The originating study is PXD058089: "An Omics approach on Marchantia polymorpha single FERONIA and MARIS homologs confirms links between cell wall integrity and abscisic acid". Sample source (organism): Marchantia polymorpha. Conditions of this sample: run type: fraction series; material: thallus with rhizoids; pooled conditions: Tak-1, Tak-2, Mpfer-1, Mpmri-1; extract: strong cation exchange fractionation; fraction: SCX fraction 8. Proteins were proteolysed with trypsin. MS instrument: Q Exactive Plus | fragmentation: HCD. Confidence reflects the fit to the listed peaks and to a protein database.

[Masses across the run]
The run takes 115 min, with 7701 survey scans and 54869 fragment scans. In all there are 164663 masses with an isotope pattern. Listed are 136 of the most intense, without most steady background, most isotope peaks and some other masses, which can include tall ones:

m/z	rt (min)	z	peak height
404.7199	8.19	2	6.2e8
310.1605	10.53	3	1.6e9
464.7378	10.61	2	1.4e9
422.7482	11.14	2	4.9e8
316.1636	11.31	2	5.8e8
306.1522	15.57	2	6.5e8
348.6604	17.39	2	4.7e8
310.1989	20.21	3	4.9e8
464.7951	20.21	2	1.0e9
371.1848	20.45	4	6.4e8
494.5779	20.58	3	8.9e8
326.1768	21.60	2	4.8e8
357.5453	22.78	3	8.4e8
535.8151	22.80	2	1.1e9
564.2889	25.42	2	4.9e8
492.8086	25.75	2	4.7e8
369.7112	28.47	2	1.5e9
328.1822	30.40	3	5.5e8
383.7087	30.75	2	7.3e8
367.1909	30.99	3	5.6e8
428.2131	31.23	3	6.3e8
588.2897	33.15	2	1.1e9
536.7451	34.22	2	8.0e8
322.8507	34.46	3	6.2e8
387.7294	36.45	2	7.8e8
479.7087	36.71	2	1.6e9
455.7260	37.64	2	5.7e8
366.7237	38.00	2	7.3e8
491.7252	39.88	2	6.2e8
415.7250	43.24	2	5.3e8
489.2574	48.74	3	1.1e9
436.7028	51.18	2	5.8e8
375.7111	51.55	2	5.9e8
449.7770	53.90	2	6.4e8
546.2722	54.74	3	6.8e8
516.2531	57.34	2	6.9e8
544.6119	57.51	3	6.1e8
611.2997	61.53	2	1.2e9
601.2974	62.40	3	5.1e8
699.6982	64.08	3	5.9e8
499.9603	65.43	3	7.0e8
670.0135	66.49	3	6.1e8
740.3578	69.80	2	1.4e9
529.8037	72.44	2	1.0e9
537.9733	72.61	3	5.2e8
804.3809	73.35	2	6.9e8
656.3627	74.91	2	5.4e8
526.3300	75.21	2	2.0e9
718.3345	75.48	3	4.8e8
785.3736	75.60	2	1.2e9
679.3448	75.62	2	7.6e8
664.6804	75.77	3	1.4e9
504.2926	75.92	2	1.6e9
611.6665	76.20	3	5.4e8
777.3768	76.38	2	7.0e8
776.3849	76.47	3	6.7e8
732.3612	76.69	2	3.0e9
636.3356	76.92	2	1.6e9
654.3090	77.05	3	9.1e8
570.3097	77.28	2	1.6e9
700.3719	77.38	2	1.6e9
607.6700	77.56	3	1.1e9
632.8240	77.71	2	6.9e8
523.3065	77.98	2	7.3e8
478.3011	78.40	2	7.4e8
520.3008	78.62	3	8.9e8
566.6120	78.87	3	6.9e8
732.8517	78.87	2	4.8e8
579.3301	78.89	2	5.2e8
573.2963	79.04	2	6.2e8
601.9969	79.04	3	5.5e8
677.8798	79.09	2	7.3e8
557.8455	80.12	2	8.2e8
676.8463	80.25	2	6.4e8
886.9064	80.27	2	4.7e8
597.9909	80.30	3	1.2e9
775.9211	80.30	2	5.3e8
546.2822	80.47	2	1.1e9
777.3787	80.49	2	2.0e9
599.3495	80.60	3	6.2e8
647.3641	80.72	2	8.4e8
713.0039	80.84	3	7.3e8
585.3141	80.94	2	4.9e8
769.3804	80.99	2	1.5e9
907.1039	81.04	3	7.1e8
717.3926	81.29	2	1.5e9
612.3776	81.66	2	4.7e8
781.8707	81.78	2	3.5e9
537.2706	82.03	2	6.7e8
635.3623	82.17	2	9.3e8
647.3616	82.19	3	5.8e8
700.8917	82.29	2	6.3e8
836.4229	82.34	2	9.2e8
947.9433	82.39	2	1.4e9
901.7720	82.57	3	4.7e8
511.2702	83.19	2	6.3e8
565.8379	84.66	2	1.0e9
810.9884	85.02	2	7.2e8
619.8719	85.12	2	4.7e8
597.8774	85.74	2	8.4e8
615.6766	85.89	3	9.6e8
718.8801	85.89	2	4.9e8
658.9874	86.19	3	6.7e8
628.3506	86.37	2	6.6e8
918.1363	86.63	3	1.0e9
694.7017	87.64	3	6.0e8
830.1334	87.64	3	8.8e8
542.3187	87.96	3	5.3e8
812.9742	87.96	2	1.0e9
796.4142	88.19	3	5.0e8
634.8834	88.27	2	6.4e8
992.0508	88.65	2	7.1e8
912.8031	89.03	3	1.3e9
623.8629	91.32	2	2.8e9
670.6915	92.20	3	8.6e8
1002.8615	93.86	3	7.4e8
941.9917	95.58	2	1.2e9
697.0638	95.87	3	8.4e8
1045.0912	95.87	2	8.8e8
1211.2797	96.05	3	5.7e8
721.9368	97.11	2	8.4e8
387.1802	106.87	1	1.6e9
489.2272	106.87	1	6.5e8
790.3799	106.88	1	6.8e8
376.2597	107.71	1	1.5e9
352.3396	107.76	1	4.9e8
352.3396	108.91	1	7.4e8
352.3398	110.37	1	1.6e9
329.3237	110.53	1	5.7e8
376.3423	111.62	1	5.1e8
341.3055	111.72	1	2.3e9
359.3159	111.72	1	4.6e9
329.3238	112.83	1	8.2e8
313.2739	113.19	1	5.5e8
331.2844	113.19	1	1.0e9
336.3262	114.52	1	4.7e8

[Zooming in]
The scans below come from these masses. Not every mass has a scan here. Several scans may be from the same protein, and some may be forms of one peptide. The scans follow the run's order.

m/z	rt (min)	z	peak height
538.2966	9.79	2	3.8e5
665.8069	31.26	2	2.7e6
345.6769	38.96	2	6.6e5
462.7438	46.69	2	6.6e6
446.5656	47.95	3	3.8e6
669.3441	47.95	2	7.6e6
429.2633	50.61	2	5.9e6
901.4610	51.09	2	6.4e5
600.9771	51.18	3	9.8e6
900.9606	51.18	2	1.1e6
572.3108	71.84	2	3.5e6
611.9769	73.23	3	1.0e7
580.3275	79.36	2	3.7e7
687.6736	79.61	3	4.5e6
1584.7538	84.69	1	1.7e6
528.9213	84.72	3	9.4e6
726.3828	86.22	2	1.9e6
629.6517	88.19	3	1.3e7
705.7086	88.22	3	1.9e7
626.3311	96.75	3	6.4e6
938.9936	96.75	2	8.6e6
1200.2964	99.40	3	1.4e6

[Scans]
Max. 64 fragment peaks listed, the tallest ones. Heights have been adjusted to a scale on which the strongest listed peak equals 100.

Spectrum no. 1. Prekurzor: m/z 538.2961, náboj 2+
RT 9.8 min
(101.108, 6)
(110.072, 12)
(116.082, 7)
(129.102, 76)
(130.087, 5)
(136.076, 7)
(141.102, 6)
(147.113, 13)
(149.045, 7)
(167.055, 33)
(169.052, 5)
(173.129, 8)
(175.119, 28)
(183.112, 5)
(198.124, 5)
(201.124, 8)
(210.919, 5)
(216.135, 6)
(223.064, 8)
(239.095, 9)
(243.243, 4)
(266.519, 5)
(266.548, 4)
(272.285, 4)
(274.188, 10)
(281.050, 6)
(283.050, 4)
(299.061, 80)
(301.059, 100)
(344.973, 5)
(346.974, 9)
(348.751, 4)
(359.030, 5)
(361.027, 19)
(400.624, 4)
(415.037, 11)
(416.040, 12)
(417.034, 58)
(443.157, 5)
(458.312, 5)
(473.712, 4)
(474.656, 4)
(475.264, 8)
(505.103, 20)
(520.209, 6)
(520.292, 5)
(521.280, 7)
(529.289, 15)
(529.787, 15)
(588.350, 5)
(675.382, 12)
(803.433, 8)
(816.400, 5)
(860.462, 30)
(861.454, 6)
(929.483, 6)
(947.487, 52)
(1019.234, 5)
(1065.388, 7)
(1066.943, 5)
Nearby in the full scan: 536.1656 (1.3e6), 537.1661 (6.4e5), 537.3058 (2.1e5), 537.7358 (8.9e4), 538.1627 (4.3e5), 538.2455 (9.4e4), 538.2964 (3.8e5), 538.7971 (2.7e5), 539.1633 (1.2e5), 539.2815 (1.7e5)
Annotation:
mz,ion
947.487,y11
860.462,y10
175.119,y1
529.787,p-NH3^2
529.289,p-H2O^2
675.382,y7
803.433,y9
475.264,y5
216.135,b2
929.483,y11-H2O
101.108,a1
588.350,y6
198.124,b2-H2O
Candidate: KSGGASIATGAR, secure, 99%

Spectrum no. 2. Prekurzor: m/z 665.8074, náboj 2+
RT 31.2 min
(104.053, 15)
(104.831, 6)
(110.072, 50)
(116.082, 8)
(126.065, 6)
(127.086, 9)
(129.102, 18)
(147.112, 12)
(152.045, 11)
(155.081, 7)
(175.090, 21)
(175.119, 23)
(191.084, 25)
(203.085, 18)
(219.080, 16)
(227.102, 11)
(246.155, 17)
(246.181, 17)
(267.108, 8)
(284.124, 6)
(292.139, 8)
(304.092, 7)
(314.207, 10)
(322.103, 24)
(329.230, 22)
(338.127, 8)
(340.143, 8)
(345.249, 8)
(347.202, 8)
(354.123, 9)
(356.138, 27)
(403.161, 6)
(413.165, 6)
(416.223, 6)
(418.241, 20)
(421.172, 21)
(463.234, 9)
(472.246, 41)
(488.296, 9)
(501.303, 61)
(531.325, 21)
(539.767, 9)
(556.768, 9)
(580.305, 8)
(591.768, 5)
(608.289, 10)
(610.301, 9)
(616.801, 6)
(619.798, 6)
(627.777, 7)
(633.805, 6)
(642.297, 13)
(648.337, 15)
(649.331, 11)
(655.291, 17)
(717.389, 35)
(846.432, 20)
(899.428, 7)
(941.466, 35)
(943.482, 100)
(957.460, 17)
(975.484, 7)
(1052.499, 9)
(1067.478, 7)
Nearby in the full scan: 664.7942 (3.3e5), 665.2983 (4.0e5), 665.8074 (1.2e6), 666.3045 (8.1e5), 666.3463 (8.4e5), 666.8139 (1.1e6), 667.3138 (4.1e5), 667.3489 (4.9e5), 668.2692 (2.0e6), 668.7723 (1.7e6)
Annotation: no ion series assigned
Candidate: none found

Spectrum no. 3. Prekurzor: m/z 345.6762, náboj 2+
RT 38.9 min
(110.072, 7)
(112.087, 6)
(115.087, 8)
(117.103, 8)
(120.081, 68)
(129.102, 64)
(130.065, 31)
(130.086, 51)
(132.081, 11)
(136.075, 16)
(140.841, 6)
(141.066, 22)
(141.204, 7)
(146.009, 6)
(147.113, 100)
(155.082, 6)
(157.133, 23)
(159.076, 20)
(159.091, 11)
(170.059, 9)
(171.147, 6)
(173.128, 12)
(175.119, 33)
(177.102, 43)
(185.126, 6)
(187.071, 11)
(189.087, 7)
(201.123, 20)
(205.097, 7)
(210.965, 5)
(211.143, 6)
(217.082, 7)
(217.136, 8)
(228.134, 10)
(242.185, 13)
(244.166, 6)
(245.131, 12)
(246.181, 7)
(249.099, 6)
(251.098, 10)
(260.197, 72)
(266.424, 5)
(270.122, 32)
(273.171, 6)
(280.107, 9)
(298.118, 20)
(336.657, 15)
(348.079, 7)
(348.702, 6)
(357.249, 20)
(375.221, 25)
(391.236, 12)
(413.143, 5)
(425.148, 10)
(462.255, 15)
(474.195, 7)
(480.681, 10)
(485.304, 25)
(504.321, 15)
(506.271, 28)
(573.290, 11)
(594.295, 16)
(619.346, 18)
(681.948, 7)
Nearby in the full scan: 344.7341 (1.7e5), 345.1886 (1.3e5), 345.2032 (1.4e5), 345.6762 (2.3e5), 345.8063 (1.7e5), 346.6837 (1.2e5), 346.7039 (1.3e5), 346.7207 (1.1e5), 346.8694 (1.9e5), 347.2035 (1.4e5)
Annotation: no ion series assigned
Candidate: unidentified

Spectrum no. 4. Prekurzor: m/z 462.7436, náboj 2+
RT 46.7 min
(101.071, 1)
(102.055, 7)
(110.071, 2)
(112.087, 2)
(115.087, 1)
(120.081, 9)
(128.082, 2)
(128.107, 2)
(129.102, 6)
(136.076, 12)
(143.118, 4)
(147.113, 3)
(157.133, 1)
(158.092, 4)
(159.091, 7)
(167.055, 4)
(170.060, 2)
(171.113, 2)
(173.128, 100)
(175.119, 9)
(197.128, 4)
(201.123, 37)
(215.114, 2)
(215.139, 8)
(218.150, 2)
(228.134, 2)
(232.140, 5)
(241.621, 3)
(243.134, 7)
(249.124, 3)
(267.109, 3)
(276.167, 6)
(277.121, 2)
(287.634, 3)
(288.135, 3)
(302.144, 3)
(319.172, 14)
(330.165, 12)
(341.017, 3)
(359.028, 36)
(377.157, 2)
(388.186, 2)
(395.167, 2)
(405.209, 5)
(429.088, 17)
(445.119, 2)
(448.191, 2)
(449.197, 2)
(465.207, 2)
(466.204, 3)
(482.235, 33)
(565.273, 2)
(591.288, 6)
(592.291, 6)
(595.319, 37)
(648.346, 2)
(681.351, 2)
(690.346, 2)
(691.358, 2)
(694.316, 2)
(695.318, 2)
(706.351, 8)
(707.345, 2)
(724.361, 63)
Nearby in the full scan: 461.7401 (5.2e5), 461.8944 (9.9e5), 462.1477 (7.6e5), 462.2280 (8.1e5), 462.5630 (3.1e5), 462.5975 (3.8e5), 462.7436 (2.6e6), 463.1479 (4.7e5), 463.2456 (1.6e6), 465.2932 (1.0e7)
Annotation:
mz,ion
173.128,a2
724.361,y6
201.123,b2
595.319,y5
482.235,y4
319.172,y3
330.165,b3
136.076,immonium Y
175.119,y1
706.351,y6-H2O
215.139,int. LE-CO
102.055,immonium E
243.134,int. LE
232.140,y2
158.092,y1-NH3
302.144,y3-NH3
241.621,y4^2
465.207,y4-NH3
215.114,y2-NH3
112.087,immonium R-NH3
Candidate: SLELYSGR, secure, 99%

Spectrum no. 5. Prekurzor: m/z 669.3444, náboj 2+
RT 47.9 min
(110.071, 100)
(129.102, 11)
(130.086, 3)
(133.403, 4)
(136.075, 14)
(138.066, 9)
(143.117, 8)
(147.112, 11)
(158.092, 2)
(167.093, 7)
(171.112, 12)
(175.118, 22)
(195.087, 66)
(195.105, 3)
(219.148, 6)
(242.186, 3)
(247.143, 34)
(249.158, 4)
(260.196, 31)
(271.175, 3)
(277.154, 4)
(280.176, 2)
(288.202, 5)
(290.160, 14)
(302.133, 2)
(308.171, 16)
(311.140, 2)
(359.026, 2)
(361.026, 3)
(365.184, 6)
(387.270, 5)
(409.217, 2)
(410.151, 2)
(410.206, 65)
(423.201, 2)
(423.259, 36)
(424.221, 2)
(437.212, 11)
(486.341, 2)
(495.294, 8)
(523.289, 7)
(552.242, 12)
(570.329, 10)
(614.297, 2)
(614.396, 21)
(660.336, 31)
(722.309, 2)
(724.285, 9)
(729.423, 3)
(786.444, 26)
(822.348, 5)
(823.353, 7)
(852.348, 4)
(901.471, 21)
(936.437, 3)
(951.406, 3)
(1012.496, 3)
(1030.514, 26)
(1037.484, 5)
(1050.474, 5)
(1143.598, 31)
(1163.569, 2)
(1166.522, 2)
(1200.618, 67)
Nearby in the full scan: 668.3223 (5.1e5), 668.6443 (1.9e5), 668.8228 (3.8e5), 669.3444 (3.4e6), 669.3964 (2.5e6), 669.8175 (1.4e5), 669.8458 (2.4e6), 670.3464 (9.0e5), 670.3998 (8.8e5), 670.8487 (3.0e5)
Annotation:
mz,ion
110.071,immonium H
1200.618,y11
195.087,b2
660.336,p-H2O^2
1143.598,y10
786.444,y7
1030.514,y9
175.118,y1
901.471,y8
614.396,y5
308.171,b3
290.160,b3-H2O
552.242,b5
171.112,int. GL
437.212,b4
724.285,b7
143.117,int. GL-CO
167.093,a2
387.270,y3
288.202,y2
1050.474,b10
852.348,b8
271.175,y2-NH3
951.406,b9
1012.496,y9-H2O
729.423,y6
486.341,y4
409.217,a4
280.176,a3
1163.569,b11
158.092,y1-NH3
Candidate: HGLEDGDQVVLR, secure, 99%

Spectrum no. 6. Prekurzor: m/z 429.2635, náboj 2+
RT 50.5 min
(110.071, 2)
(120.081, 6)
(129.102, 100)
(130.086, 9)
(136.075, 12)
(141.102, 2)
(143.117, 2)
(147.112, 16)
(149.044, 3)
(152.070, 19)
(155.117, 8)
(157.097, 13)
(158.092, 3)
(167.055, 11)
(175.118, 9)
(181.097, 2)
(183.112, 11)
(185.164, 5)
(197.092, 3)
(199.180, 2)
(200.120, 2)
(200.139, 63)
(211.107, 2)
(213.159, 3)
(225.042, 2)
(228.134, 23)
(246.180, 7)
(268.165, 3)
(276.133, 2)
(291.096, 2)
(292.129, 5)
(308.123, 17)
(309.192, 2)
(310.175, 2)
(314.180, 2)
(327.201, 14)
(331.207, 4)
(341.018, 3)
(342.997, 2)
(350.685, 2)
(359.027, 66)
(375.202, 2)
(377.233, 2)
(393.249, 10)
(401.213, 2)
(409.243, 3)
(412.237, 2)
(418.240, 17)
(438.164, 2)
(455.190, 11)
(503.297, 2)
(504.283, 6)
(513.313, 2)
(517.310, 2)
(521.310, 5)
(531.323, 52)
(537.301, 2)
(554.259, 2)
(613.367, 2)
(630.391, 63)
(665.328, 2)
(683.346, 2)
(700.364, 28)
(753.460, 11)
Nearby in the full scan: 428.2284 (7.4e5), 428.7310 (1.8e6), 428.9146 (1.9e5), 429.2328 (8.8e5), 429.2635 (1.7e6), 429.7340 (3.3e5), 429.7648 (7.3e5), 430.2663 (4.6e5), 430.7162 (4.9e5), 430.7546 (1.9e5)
Annotation:
mz,ion
630.391,y6
200.139,a2
531.323,y5
228.134,b2
418.240,y4
327.201,b3
175.118,y1
331.207,y3
158.092,y1-NH3
401.213,y4-NH3
310.175,b3-NH3
513.313,y5-H2O
309.192,b3-H2O
211.107,b2-NH3
314.180,y3-NH3
613.367,y6-NH3
Candidate: NLVLSGVR, secure, 99%

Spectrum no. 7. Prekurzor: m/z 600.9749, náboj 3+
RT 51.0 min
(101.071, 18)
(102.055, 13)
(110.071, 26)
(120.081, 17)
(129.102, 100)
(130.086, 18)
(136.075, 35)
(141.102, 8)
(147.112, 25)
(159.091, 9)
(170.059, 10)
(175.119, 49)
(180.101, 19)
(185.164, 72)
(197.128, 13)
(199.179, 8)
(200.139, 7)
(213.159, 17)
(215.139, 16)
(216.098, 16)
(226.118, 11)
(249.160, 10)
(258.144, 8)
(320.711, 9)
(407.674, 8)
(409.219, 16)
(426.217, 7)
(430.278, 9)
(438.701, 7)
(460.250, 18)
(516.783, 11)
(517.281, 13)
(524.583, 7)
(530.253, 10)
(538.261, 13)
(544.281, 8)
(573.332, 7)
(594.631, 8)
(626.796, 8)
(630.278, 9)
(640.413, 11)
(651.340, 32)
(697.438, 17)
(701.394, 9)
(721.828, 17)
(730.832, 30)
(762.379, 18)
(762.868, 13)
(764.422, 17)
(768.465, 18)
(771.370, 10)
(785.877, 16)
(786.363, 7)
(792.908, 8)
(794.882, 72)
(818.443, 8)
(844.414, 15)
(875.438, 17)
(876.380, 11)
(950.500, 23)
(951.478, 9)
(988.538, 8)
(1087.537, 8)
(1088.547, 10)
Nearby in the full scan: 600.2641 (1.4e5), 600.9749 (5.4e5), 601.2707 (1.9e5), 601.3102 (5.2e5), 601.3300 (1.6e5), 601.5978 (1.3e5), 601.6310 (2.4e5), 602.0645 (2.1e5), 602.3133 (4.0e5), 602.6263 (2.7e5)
Annotation:
mz,ion
185.164,a2
794.882,y13^2
175.119,y1
136.075,immonium Y
651.340,y5
730.832,y12^2
110.071,immonium H
950.500,y8
213.159,b2
764.422,y6
721.828,y12-H2O^2
785.877,y13-H2O^2
409.219,y3
844.414,y14^2
538.261,y4
102.055,immonium E
1088.547,y9 13C
544.281,y9^2
1087.537,y9
258.144,int. KE
426.217,b7^2
786.363,y13-NH3^2
Candidate: LVKEEDHGEILEYAR, secure, 99%

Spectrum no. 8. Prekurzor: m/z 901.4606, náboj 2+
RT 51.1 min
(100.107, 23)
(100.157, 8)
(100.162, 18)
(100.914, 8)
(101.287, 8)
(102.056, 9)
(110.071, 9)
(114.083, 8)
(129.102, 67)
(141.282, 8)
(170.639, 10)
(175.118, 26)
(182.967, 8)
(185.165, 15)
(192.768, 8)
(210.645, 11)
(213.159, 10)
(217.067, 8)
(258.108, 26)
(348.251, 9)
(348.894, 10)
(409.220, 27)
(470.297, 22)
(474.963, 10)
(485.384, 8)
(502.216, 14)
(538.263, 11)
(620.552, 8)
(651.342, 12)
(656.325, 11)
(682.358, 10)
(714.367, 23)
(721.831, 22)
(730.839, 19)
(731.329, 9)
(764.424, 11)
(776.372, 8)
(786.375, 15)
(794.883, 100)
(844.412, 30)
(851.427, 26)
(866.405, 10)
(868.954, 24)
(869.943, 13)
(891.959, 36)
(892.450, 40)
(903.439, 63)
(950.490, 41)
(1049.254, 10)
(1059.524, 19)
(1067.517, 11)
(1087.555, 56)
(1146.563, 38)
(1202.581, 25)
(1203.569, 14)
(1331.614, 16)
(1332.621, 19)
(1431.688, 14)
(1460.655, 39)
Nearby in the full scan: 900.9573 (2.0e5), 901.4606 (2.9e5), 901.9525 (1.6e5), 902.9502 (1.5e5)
Annotation:
mz,ion
794.883,y13^2
1087.555,y9
950.490,y8
892.450,p-NH3^2
1460.655,y12
891.959,p-H2O^2
844.412,y14^2
409.220,y3
851.427,b7
175.118,y1
1202.581,y10
714.367,b6
470.297,b4
721.831,y12-H2O^2
1332.621,y11 13C
730.839,y12^2
1331.614,y11
185.165,a2
786.375,y13-NH3^2
502.216,int. KEED
651.342,y5
538.263,y4
764.424,y6
213.159,b2
102.056,immonium E
110.071,immonium H
Candidate: LVKEEDHGEILEYAR with an M+1 precursor, secure, 99%

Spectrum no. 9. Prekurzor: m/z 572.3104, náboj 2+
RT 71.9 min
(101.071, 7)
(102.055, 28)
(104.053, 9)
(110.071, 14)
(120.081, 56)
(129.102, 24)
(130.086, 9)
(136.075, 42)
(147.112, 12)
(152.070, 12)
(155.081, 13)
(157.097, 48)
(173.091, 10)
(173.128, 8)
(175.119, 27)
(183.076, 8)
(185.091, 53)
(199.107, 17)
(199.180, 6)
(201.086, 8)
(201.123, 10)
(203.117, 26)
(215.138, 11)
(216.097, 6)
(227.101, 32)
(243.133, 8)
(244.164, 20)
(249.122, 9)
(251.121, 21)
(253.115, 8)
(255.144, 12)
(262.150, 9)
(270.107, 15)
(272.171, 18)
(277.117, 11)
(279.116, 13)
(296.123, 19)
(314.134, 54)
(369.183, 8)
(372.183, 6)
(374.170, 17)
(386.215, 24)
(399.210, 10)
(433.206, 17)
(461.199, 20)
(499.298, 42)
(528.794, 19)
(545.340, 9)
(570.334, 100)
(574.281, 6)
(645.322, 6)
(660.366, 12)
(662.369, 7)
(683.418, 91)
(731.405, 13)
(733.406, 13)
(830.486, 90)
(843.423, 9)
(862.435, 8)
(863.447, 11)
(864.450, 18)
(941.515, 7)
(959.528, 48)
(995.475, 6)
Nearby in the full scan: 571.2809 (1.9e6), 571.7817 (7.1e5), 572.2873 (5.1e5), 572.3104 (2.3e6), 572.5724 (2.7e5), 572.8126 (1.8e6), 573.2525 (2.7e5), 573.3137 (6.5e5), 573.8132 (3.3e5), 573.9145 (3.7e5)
Annotation:
mz,ion
570.334,y5
683.418,y6
830.486,y7
120.081,immonium F
314.134,b3
185.091,b2
959.528,y8
157.097,a2
499.298,y4
227.101,int. PE
102.055,immonium E
175.119,y1
386.215,y3
461.199,b4
528.794,y9^2
296.123,b3-H2O
272.171,y2
199.107,int. PE-CO
374.170,int. PEF
433.206,a4
255.144,y2-NH3
277.117,int. EF
249.122,int. EF-CO
369.183,y3-NH3
941.515,y8-H2O
645.322,b6
574.281,b5
Candidate: SPEFLAINPR, secure, 99%

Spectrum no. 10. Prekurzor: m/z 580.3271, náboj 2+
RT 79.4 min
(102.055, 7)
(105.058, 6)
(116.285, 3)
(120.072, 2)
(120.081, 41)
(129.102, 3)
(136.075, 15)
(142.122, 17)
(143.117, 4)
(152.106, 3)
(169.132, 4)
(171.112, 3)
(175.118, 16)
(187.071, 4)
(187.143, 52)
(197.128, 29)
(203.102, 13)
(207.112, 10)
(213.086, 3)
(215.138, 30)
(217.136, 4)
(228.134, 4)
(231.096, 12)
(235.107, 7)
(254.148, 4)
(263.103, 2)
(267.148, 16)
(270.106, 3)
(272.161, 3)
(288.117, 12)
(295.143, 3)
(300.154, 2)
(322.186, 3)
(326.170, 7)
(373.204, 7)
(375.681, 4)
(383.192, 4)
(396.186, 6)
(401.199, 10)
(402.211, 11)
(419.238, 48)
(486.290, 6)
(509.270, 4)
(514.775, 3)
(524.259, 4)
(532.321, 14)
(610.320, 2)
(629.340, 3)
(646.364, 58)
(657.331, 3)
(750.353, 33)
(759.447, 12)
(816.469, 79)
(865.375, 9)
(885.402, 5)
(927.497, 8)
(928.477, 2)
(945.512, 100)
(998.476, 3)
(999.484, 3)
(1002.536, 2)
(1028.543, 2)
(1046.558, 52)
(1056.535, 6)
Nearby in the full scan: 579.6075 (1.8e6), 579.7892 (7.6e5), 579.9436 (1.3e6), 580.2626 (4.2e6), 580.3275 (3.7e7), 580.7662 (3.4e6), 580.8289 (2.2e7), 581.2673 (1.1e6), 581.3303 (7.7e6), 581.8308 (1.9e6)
Annotation:
mz,ion
945.512,y8
816.469,y7
646.364,y5
187.143,a2
1046.558,y9
419.238,y3
120.081,immonium F
215.138,b2
197.128,b2-H2O
175.118,y1
532.321,y4
203.102,int. TE-CO
288.117,int. TEG
759.447,y6
231.096,int. TE
402.211,y3-NH3
401.199,b4
927.497,y8-H2O
326.170,b3-H2O
102.055,immonium E
373.204,a4
383.192,b4-H2O
228.134,int. IN
187.071,int. EG
143.117,int. GI-CO
322.186,y2
213.086,int. TE-H2O
171.112,int. GI
514.775,y9-H2O^2
270.106,int. TEG-H2O
629.340,y5-NH3
1028.543,y9-H2O
928.477,y8-NH3
300.154,int. EGI
610.320,b6-H2O
Candidate: ITEGINLPFR, secure, 99%

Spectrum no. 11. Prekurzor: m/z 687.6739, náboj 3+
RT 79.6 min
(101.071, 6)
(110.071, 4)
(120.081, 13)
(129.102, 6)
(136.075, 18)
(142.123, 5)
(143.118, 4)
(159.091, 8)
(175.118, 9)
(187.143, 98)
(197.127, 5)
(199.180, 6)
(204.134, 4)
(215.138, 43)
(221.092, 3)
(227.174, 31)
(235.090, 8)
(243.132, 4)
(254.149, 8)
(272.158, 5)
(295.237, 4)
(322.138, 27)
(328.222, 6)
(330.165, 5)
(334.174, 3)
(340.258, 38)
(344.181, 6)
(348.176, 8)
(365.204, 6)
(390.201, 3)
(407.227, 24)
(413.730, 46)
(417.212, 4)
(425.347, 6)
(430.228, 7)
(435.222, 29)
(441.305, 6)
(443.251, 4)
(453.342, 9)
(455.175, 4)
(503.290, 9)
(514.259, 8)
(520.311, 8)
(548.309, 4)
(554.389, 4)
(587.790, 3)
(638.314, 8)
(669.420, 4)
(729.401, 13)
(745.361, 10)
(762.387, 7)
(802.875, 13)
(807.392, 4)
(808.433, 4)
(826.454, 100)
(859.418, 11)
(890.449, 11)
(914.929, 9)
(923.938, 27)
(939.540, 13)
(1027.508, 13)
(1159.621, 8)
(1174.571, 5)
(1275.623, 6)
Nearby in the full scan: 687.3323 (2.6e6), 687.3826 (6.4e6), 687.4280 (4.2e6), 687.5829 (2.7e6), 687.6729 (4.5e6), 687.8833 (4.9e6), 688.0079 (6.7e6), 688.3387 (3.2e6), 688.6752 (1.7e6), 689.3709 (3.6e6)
Annotation:
mz,ion
187.143,a2
215.138,b2
923.938,y15^2
802.875,y13^2
1027.508,y8
120.081,immonium F
890.449,y7
859.418,y14^2
745.361,y12^2
914.929,y15-H2O^2
175.118,y1
503.290,y4
638.314,y10^2
514.259,y8^2
762.387,y6
101.071,immonium Q
1275.623,y10
344.181,b3
1174.571,y9
197.127,b2-H2O
110.071,immonium H
587.790,y9^2
Candidate: TIELDDVTFHQC[Carbamidomethyl]VNLTR, secure, 99%
Likely co-fragmented peptide: ITGYLPPGGPFVR [z=2] - b3 272.158, b4 435.222, b5 548.309, y7 729.401, y8 826.454, y9 939.540, y11 1159.621

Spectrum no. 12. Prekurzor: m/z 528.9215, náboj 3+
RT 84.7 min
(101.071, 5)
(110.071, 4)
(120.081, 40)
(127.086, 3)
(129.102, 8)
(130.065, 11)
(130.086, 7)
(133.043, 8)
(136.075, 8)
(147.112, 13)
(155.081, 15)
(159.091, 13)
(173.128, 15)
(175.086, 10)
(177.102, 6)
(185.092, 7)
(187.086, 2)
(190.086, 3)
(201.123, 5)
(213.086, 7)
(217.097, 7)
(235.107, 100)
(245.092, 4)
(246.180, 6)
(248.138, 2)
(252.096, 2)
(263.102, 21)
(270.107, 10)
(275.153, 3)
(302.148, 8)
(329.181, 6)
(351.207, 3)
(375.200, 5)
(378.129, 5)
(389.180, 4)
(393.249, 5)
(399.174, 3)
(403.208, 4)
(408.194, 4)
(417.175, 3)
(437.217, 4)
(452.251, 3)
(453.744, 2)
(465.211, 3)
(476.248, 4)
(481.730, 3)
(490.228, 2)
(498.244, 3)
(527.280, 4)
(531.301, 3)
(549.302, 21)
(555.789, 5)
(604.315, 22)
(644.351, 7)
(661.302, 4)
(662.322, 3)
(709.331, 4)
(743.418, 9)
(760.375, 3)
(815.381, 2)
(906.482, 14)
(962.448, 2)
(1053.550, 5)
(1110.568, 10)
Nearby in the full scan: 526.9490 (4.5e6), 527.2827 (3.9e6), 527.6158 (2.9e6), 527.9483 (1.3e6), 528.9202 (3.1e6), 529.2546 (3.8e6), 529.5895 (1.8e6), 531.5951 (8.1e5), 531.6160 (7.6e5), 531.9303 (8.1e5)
Annotation:
mz,ion
235.107,a2
120.081,immonium F
604.315,y10^2
263.102,b2
155.081,int. PG
906.482,y7
147.112,y1
270.107,int. DPG
1110.568,y9
743.418,y6
129.102,y1-H2O
302.148,int. PGF
136.075,immonium Y
185.092,int. DP-CO
130.086,y1-NH3
644.351,y5
213.086,int. DP
246.180,y2
378.129,b3
555.789,y9^2
1053.550,y8
393.249,y3
245.092,b2-H2O
527.280,y8^2
110.071,immonium H
465.211,int. PGFY
417.175,int. FDPG
498.244,int. VNHF
127.086,int. PG-CO
399.174,int. NHF
453.744,y7^2
Candidate: DFDPGFYVNHFVK, secure, 99%

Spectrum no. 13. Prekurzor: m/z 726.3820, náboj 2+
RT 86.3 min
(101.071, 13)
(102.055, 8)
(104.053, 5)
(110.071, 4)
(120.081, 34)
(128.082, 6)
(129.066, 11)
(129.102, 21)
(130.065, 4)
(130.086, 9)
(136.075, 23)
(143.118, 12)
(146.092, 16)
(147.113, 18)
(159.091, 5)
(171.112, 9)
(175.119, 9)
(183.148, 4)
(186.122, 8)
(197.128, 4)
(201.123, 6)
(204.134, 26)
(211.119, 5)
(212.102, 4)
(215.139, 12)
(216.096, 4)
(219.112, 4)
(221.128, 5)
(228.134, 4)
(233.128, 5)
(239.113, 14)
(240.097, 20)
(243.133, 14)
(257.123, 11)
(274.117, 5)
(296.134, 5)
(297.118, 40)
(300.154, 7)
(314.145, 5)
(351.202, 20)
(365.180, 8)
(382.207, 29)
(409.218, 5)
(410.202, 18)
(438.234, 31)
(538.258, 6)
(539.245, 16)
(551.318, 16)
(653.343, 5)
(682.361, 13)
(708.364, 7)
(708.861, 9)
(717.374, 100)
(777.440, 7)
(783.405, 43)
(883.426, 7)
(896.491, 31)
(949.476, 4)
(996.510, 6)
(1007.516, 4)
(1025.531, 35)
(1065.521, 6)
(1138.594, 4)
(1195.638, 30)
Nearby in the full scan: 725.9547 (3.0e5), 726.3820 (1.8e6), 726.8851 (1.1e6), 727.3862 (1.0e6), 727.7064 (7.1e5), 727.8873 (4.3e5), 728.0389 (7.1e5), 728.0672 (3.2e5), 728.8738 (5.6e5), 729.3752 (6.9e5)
Annotation:
mz,ion
717.374,p-H2O^2
783.405,y7
297.118,b3-NH3
1025.531,y9
120.081,immonium F
896.491,y8
438.234,y4
1195.638,y11
204.134,y2
129.102,y1-H2O
240.097,b2-NH3
351.202,y3
147.113,y1
410.202,b4-NH3
551.318,y5
539.245,b5-NH3
243.133,int. LE
239.113,b2-H2O
682.361,y6
101.071,a1
215.139,int. IT
143.118,int. GL-CO
257.123,b2
130.086,y1-NH3
171.112,int. GL
102.055,immonium E
186.122,y2-H2O
300.154,int. GLE
883.426,b8-H2O
538.258,b5-H2O
996.510,b9-H2O
201.123,int. LS
296.134,b3-H2O
409.218,b4-H2O
314.145,b3
653.343,y12-H2O^2
104.053,immonium M
1007.516,y9-H2O
197.128,int. IT-H2O
Candidate: QQGLEITMLSFGK, secure, 99%

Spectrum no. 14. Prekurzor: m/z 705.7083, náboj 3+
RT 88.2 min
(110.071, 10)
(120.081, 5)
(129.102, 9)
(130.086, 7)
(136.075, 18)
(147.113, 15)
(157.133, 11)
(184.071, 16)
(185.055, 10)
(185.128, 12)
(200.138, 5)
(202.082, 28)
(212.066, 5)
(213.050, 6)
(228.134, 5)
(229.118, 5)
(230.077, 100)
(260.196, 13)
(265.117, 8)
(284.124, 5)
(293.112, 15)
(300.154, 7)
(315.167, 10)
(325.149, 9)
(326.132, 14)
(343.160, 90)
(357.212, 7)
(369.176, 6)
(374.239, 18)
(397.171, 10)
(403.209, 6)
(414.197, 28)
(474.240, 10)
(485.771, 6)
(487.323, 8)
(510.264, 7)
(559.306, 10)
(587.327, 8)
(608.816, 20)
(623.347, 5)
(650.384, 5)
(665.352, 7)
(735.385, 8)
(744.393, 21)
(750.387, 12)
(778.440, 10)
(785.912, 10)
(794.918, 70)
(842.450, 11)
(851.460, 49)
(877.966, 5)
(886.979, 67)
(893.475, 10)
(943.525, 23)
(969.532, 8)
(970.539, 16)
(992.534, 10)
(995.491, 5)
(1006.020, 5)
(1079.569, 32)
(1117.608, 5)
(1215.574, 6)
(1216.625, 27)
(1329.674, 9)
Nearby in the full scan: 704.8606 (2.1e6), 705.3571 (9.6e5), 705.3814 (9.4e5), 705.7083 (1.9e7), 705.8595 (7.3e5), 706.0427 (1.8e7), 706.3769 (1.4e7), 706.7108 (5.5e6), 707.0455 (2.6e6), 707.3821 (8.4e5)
Annotation:
mz,ion
230.077,b2
343.160,b3
794.918,y14^2
886.979,y16^2
851.460,y15^2
1079.569,y9
414.197,b4
202.082,a2
1216.625,y10
943.525,y17^2
744.393,y13^2
608.816,y10^2
374.239,y3
136.075,immonium Y
147.113,y1
326.132,b3-NH3
260.196,y2
185.128,int. LA
842.450,y15-H2O^2
157.133,int. LA-CO
778.440,y6
992.534,y8
893.475,y7
315.167,a3
785.912,y14-H2O^2
110.071,immonium H
397.171,b4-NH3
129.102,y1-H2O
325.149,b3-H2O
487.323,y4
735.385,y13-H2O^2
130.086,y1-NH3
357.212,y3-NH3
300.154,int. DLA
213.050,b2-NH3
200.138,int. LN-CO
228.134,int. LN
877.966,y16-H2O^2
650.384,y5
229.118,int. DL
212.066,b2-H2O
Candidate: NDLAITGTLHSVDQYLNIK, secure, 99%

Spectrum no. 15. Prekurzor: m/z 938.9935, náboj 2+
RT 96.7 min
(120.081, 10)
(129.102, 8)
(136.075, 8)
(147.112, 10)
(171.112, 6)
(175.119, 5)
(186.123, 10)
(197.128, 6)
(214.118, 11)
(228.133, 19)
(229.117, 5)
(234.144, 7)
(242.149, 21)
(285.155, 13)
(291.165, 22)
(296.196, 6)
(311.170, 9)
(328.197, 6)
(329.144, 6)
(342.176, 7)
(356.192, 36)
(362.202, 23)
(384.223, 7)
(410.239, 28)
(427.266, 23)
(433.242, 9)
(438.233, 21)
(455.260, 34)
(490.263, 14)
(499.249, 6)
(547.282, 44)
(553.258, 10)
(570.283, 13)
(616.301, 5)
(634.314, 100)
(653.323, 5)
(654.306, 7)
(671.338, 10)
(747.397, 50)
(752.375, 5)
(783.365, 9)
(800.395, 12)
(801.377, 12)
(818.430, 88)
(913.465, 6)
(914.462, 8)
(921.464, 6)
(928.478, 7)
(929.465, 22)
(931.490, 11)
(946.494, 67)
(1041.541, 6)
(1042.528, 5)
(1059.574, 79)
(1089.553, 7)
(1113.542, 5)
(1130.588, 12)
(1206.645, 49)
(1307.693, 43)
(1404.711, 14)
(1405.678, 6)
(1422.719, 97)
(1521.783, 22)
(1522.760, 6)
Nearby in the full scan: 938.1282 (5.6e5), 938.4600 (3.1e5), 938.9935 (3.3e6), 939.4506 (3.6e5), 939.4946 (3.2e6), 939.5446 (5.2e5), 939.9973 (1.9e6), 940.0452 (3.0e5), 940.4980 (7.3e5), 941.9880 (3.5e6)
Annotation:
mz,ion
634.314,y8
1422.719,y15
818.430,y10
1059.574,y12
946.494,y11
747.397,y9
1206.645,y13
547.282,y7
1307.693,y14
356.192,b4
455.260,b5
362.202,y4
427.266,a5
929.465,y11-NH3
1521.783,y16
291.165,y3
242.149,b3
438.233,b5-NH3
228.133,int. LN
1404.711,y15-H2O
490.263,y6
285.155,int. GLN
570.283,b6
801.377,b8-NH3
800.395,b8-H2O
1130.588,b11
931.490,b9
214.118,int. NV
186.123,int. NV-CO
553.258,b6-NH3
147.112,y1
671.338,b7
120.081,immonium F
433.242,y5
129.102,y1-H2O
914.462,b9-NH3
928.478,y11-H2O
384.223,int. GLNV
234.144,y2
654.306,b7-NH3
329.144,int. NVD
328.197,a4
171.112,int. GL
1041.541,b10-H2O
616.301,y8-H2O
653.323,b7-H2O
Candidate: AGLNVDTFLQAISGGAAGSK, secure, 99%

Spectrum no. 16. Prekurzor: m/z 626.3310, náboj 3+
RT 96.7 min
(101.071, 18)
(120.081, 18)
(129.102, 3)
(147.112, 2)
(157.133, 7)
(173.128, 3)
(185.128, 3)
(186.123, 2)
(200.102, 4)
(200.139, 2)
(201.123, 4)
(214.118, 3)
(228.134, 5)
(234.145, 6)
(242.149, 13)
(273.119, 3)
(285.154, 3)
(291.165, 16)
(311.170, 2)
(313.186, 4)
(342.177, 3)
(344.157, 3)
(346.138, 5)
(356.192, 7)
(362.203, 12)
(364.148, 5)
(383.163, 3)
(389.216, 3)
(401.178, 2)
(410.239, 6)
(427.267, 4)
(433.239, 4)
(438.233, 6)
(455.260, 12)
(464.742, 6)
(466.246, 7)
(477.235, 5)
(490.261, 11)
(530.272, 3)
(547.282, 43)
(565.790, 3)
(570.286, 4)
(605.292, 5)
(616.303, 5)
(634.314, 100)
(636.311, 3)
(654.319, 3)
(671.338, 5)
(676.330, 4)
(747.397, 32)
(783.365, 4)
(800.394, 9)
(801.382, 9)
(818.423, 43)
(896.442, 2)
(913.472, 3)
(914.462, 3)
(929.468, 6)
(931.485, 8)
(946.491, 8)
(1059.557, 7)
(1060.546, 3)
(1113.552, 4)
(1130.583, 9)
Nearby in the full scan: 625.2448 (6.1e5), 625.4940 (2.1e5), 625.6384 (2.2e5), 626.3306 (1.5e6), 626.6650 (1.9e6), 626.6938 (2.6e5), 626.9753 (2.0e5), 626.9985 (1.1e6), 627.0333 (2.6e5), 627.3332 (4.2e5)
The same neutral mass as scan 15, at another charge and at about the same time. Recurring here: that scan's y3, y4, y5, y6, y7, y8, y9 and y11.
Annotation:
mz,ion
634.314,y8
547.282,y7
747.397,y9
101.071,a2
120.081,immonium F
291.165,y3
242.149,b3
455.260,b5
362.203,y4
490.261,y6
801.382,b8-NH3
800.394,b8-H2O
1130.583,b11
931.485,b9
946.491,y11
157.133,int. AI-CO
356.192,b4
464.742,y11-H2O^2
438.233,b5-NH3
929.468,y11-NH3
234.145,y2
671.338,b7
346.138,int. DTF-H2O
364.148,int. DTF
616.303,y8-H2O
477.235,int. DTFL
228.134,int. LN
433.239,y5
570.286,b6
201.123,int. IS
427.267,a5
313.186,int. LQA
200.102,int. QA
1113.552,b11-NH3
129.102,y1-H2O
185.128,int. AI
914.462,b9-NH3
913.472,b9-H2O
273.119,int. SGGA
285.154,int. GLN
173.128,int. IS-CO
389.216,int. FLQ
214.118,int. NV
200.139,int. LN-CO
147.112,y1
186.123,int. NV-CO
Candidate: AGLNVDTFLQAISGGAAGSK, secure, 99%

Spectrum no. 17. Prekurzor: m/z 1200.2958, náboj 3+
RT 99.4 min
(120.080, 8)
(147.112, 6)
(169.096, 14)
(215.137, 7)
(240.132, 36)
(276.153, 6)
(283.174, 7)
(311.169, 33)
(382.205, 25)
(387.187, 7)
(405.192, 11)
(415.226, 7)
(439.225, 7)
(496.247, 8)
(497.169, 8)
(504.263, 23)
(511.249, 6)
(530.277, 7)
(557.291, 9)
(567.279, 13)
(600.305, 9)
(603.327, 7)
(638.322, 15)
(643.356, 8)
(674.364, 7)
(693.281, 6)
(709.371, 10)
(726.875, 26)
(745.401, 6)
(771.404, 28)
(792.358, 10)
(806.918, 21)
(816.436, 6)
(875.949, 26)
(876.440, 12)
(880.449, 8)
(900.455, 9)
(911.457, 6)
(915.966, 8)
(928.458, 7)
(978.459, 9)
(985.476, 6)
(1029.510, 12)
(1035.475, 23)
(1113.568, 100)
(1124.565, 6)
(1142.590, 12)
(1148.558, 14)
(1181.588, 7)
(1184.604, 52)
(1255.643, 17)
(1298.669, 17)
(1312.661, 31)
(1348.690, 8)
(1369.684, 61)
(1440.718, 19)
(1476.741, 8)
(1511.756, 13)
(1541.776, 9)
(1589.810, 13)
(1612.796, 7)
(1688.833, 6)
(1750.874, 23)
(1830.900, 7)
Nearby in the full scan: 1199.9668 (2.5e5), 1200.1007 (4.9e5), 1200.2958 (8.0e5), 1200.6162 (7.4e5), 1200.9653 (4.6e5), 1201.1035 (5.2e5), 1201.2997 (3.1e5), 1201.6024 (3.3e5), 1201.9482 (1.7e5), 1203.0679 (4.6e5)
Annotation: no ion series assigned
Candidate: no peptide assigned

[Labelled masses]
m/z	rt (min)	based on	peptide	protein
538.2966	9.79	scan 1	KSGGASIATGAR	Ubiquitin-activating enzyme E1 C-terminal domain-containing protein (A0A176VYH8)
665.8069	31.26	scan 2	unassigned	-
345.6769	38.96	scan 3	unassigned	-
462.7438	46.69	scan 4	SLELYSGR	6-phosphogluconate dehydrogenase NADP-binding domain-containing protein (A0A176VNX2)
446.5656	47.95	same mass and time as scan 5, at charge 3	HGLEDGDQVVLR	Ubiquitin-activating enzyme E1 C-terminal domain-containing protein (A0A176VYH8)
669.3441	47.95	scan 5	HGLEDGDQVVLR	Ubiquitin-activating enzyme E1 C-terminal domain-containing protein (A0A176VYH8)
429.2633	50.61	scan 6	NLVLSGVR	Ubiquitin-activating enzyme E1 C-terminal domain-containing protein (A0A176VYH8)
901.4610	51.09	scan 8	LVKEEDHGEILEYAR with an M+1 precursor	Ubiquitin-activating enzyme E1 C-terminal domain-containing protein (A0A176VYH8)
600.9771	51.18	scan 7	LVKEEDHGEILEYAR	Ubiquitin-activating enzyme E1 C-terminal domain-containing protein (A0A176VYH8)
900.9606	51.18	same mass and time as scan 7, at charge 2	LVKEEDHGEILEYAR	Ubiquitin-activating enzyme E1 C-terminal domain-containing protein (A0A176VYH8)
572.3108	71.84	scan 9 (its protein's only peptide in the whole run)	SPEFLAINPR	Glutathione transferase (A0A176VI84) (rests on one peptide)
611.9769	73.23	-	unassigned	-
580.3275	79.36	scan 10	ITEGINLPFR	MHD domain-containing protein (A0A176W0I6)
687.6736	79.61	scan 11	TIELDDVTFHQC[Carbamidomethyl]VNLTR	MHD domain-containing protein (A0A176W0I6)
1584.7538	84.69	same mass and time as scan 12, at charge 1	DFDPGFYVNHFVK	6-phosphogluconate dehydrogenase NADP-binding domain-containing protein (A0A176VNX2)
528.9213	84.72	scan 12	DFDPGFYVNHFVK	6-phosphogluconate dehydrogenase NADP-binding domain-containing protein (A0A176VNX2)
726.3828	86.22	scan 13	QQGLEITMLSFGK	Ubiquitin-activating enzyme E1 C-terminal domain-containing protein (A0A176VYH8)
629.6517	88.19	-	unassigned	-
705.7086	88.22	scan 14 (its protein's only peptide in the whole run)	NDLAITGTLHSVDQYLNIK	Sm-like protein LSM2 (A0AAF6AU51) (rests on one peptide)
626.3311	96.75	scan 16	AGLNVDTFLQAISGGAAGSK	6-phosphogluconate dehydrogenase NADP-binding domain-containing protein (A0A176VNX2)
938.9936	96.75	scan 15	AGLNVDTFLQAISGGAAGSK	6-phosphogluconate dehydrogenase NADP-binding domain-containing protein (A0A176VNX2)
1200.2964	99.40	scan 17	unassigned	-

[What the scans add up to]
- Scans 1, 5, 6, 7, 8 and 13: 5 peptides of Ubiquitin-activating enzyme E1 C-terminal domain-containing protein (AXG93_2036s1040, A0A176VYH8). These scans cover residues 59-66, 209-220, 313-339 and 1029-1041 of its 1105 residues.
- Scans 4, 12, 15 and 16: 3 peptides of 6-phosphogluconate dehydrogenase NADP-binding domain-containing protein (AXG93_777s1120, A0A176VNX2). These scans cover residues 276-303 and 308-320 of its 374 residues.
- Scans 10 and 11: 2 peptides of MHD domain-containing protein (AXG93_1712s1450, A0A176W0I6). These scans cover residues 246-262 and 285-294 of its 440 residues.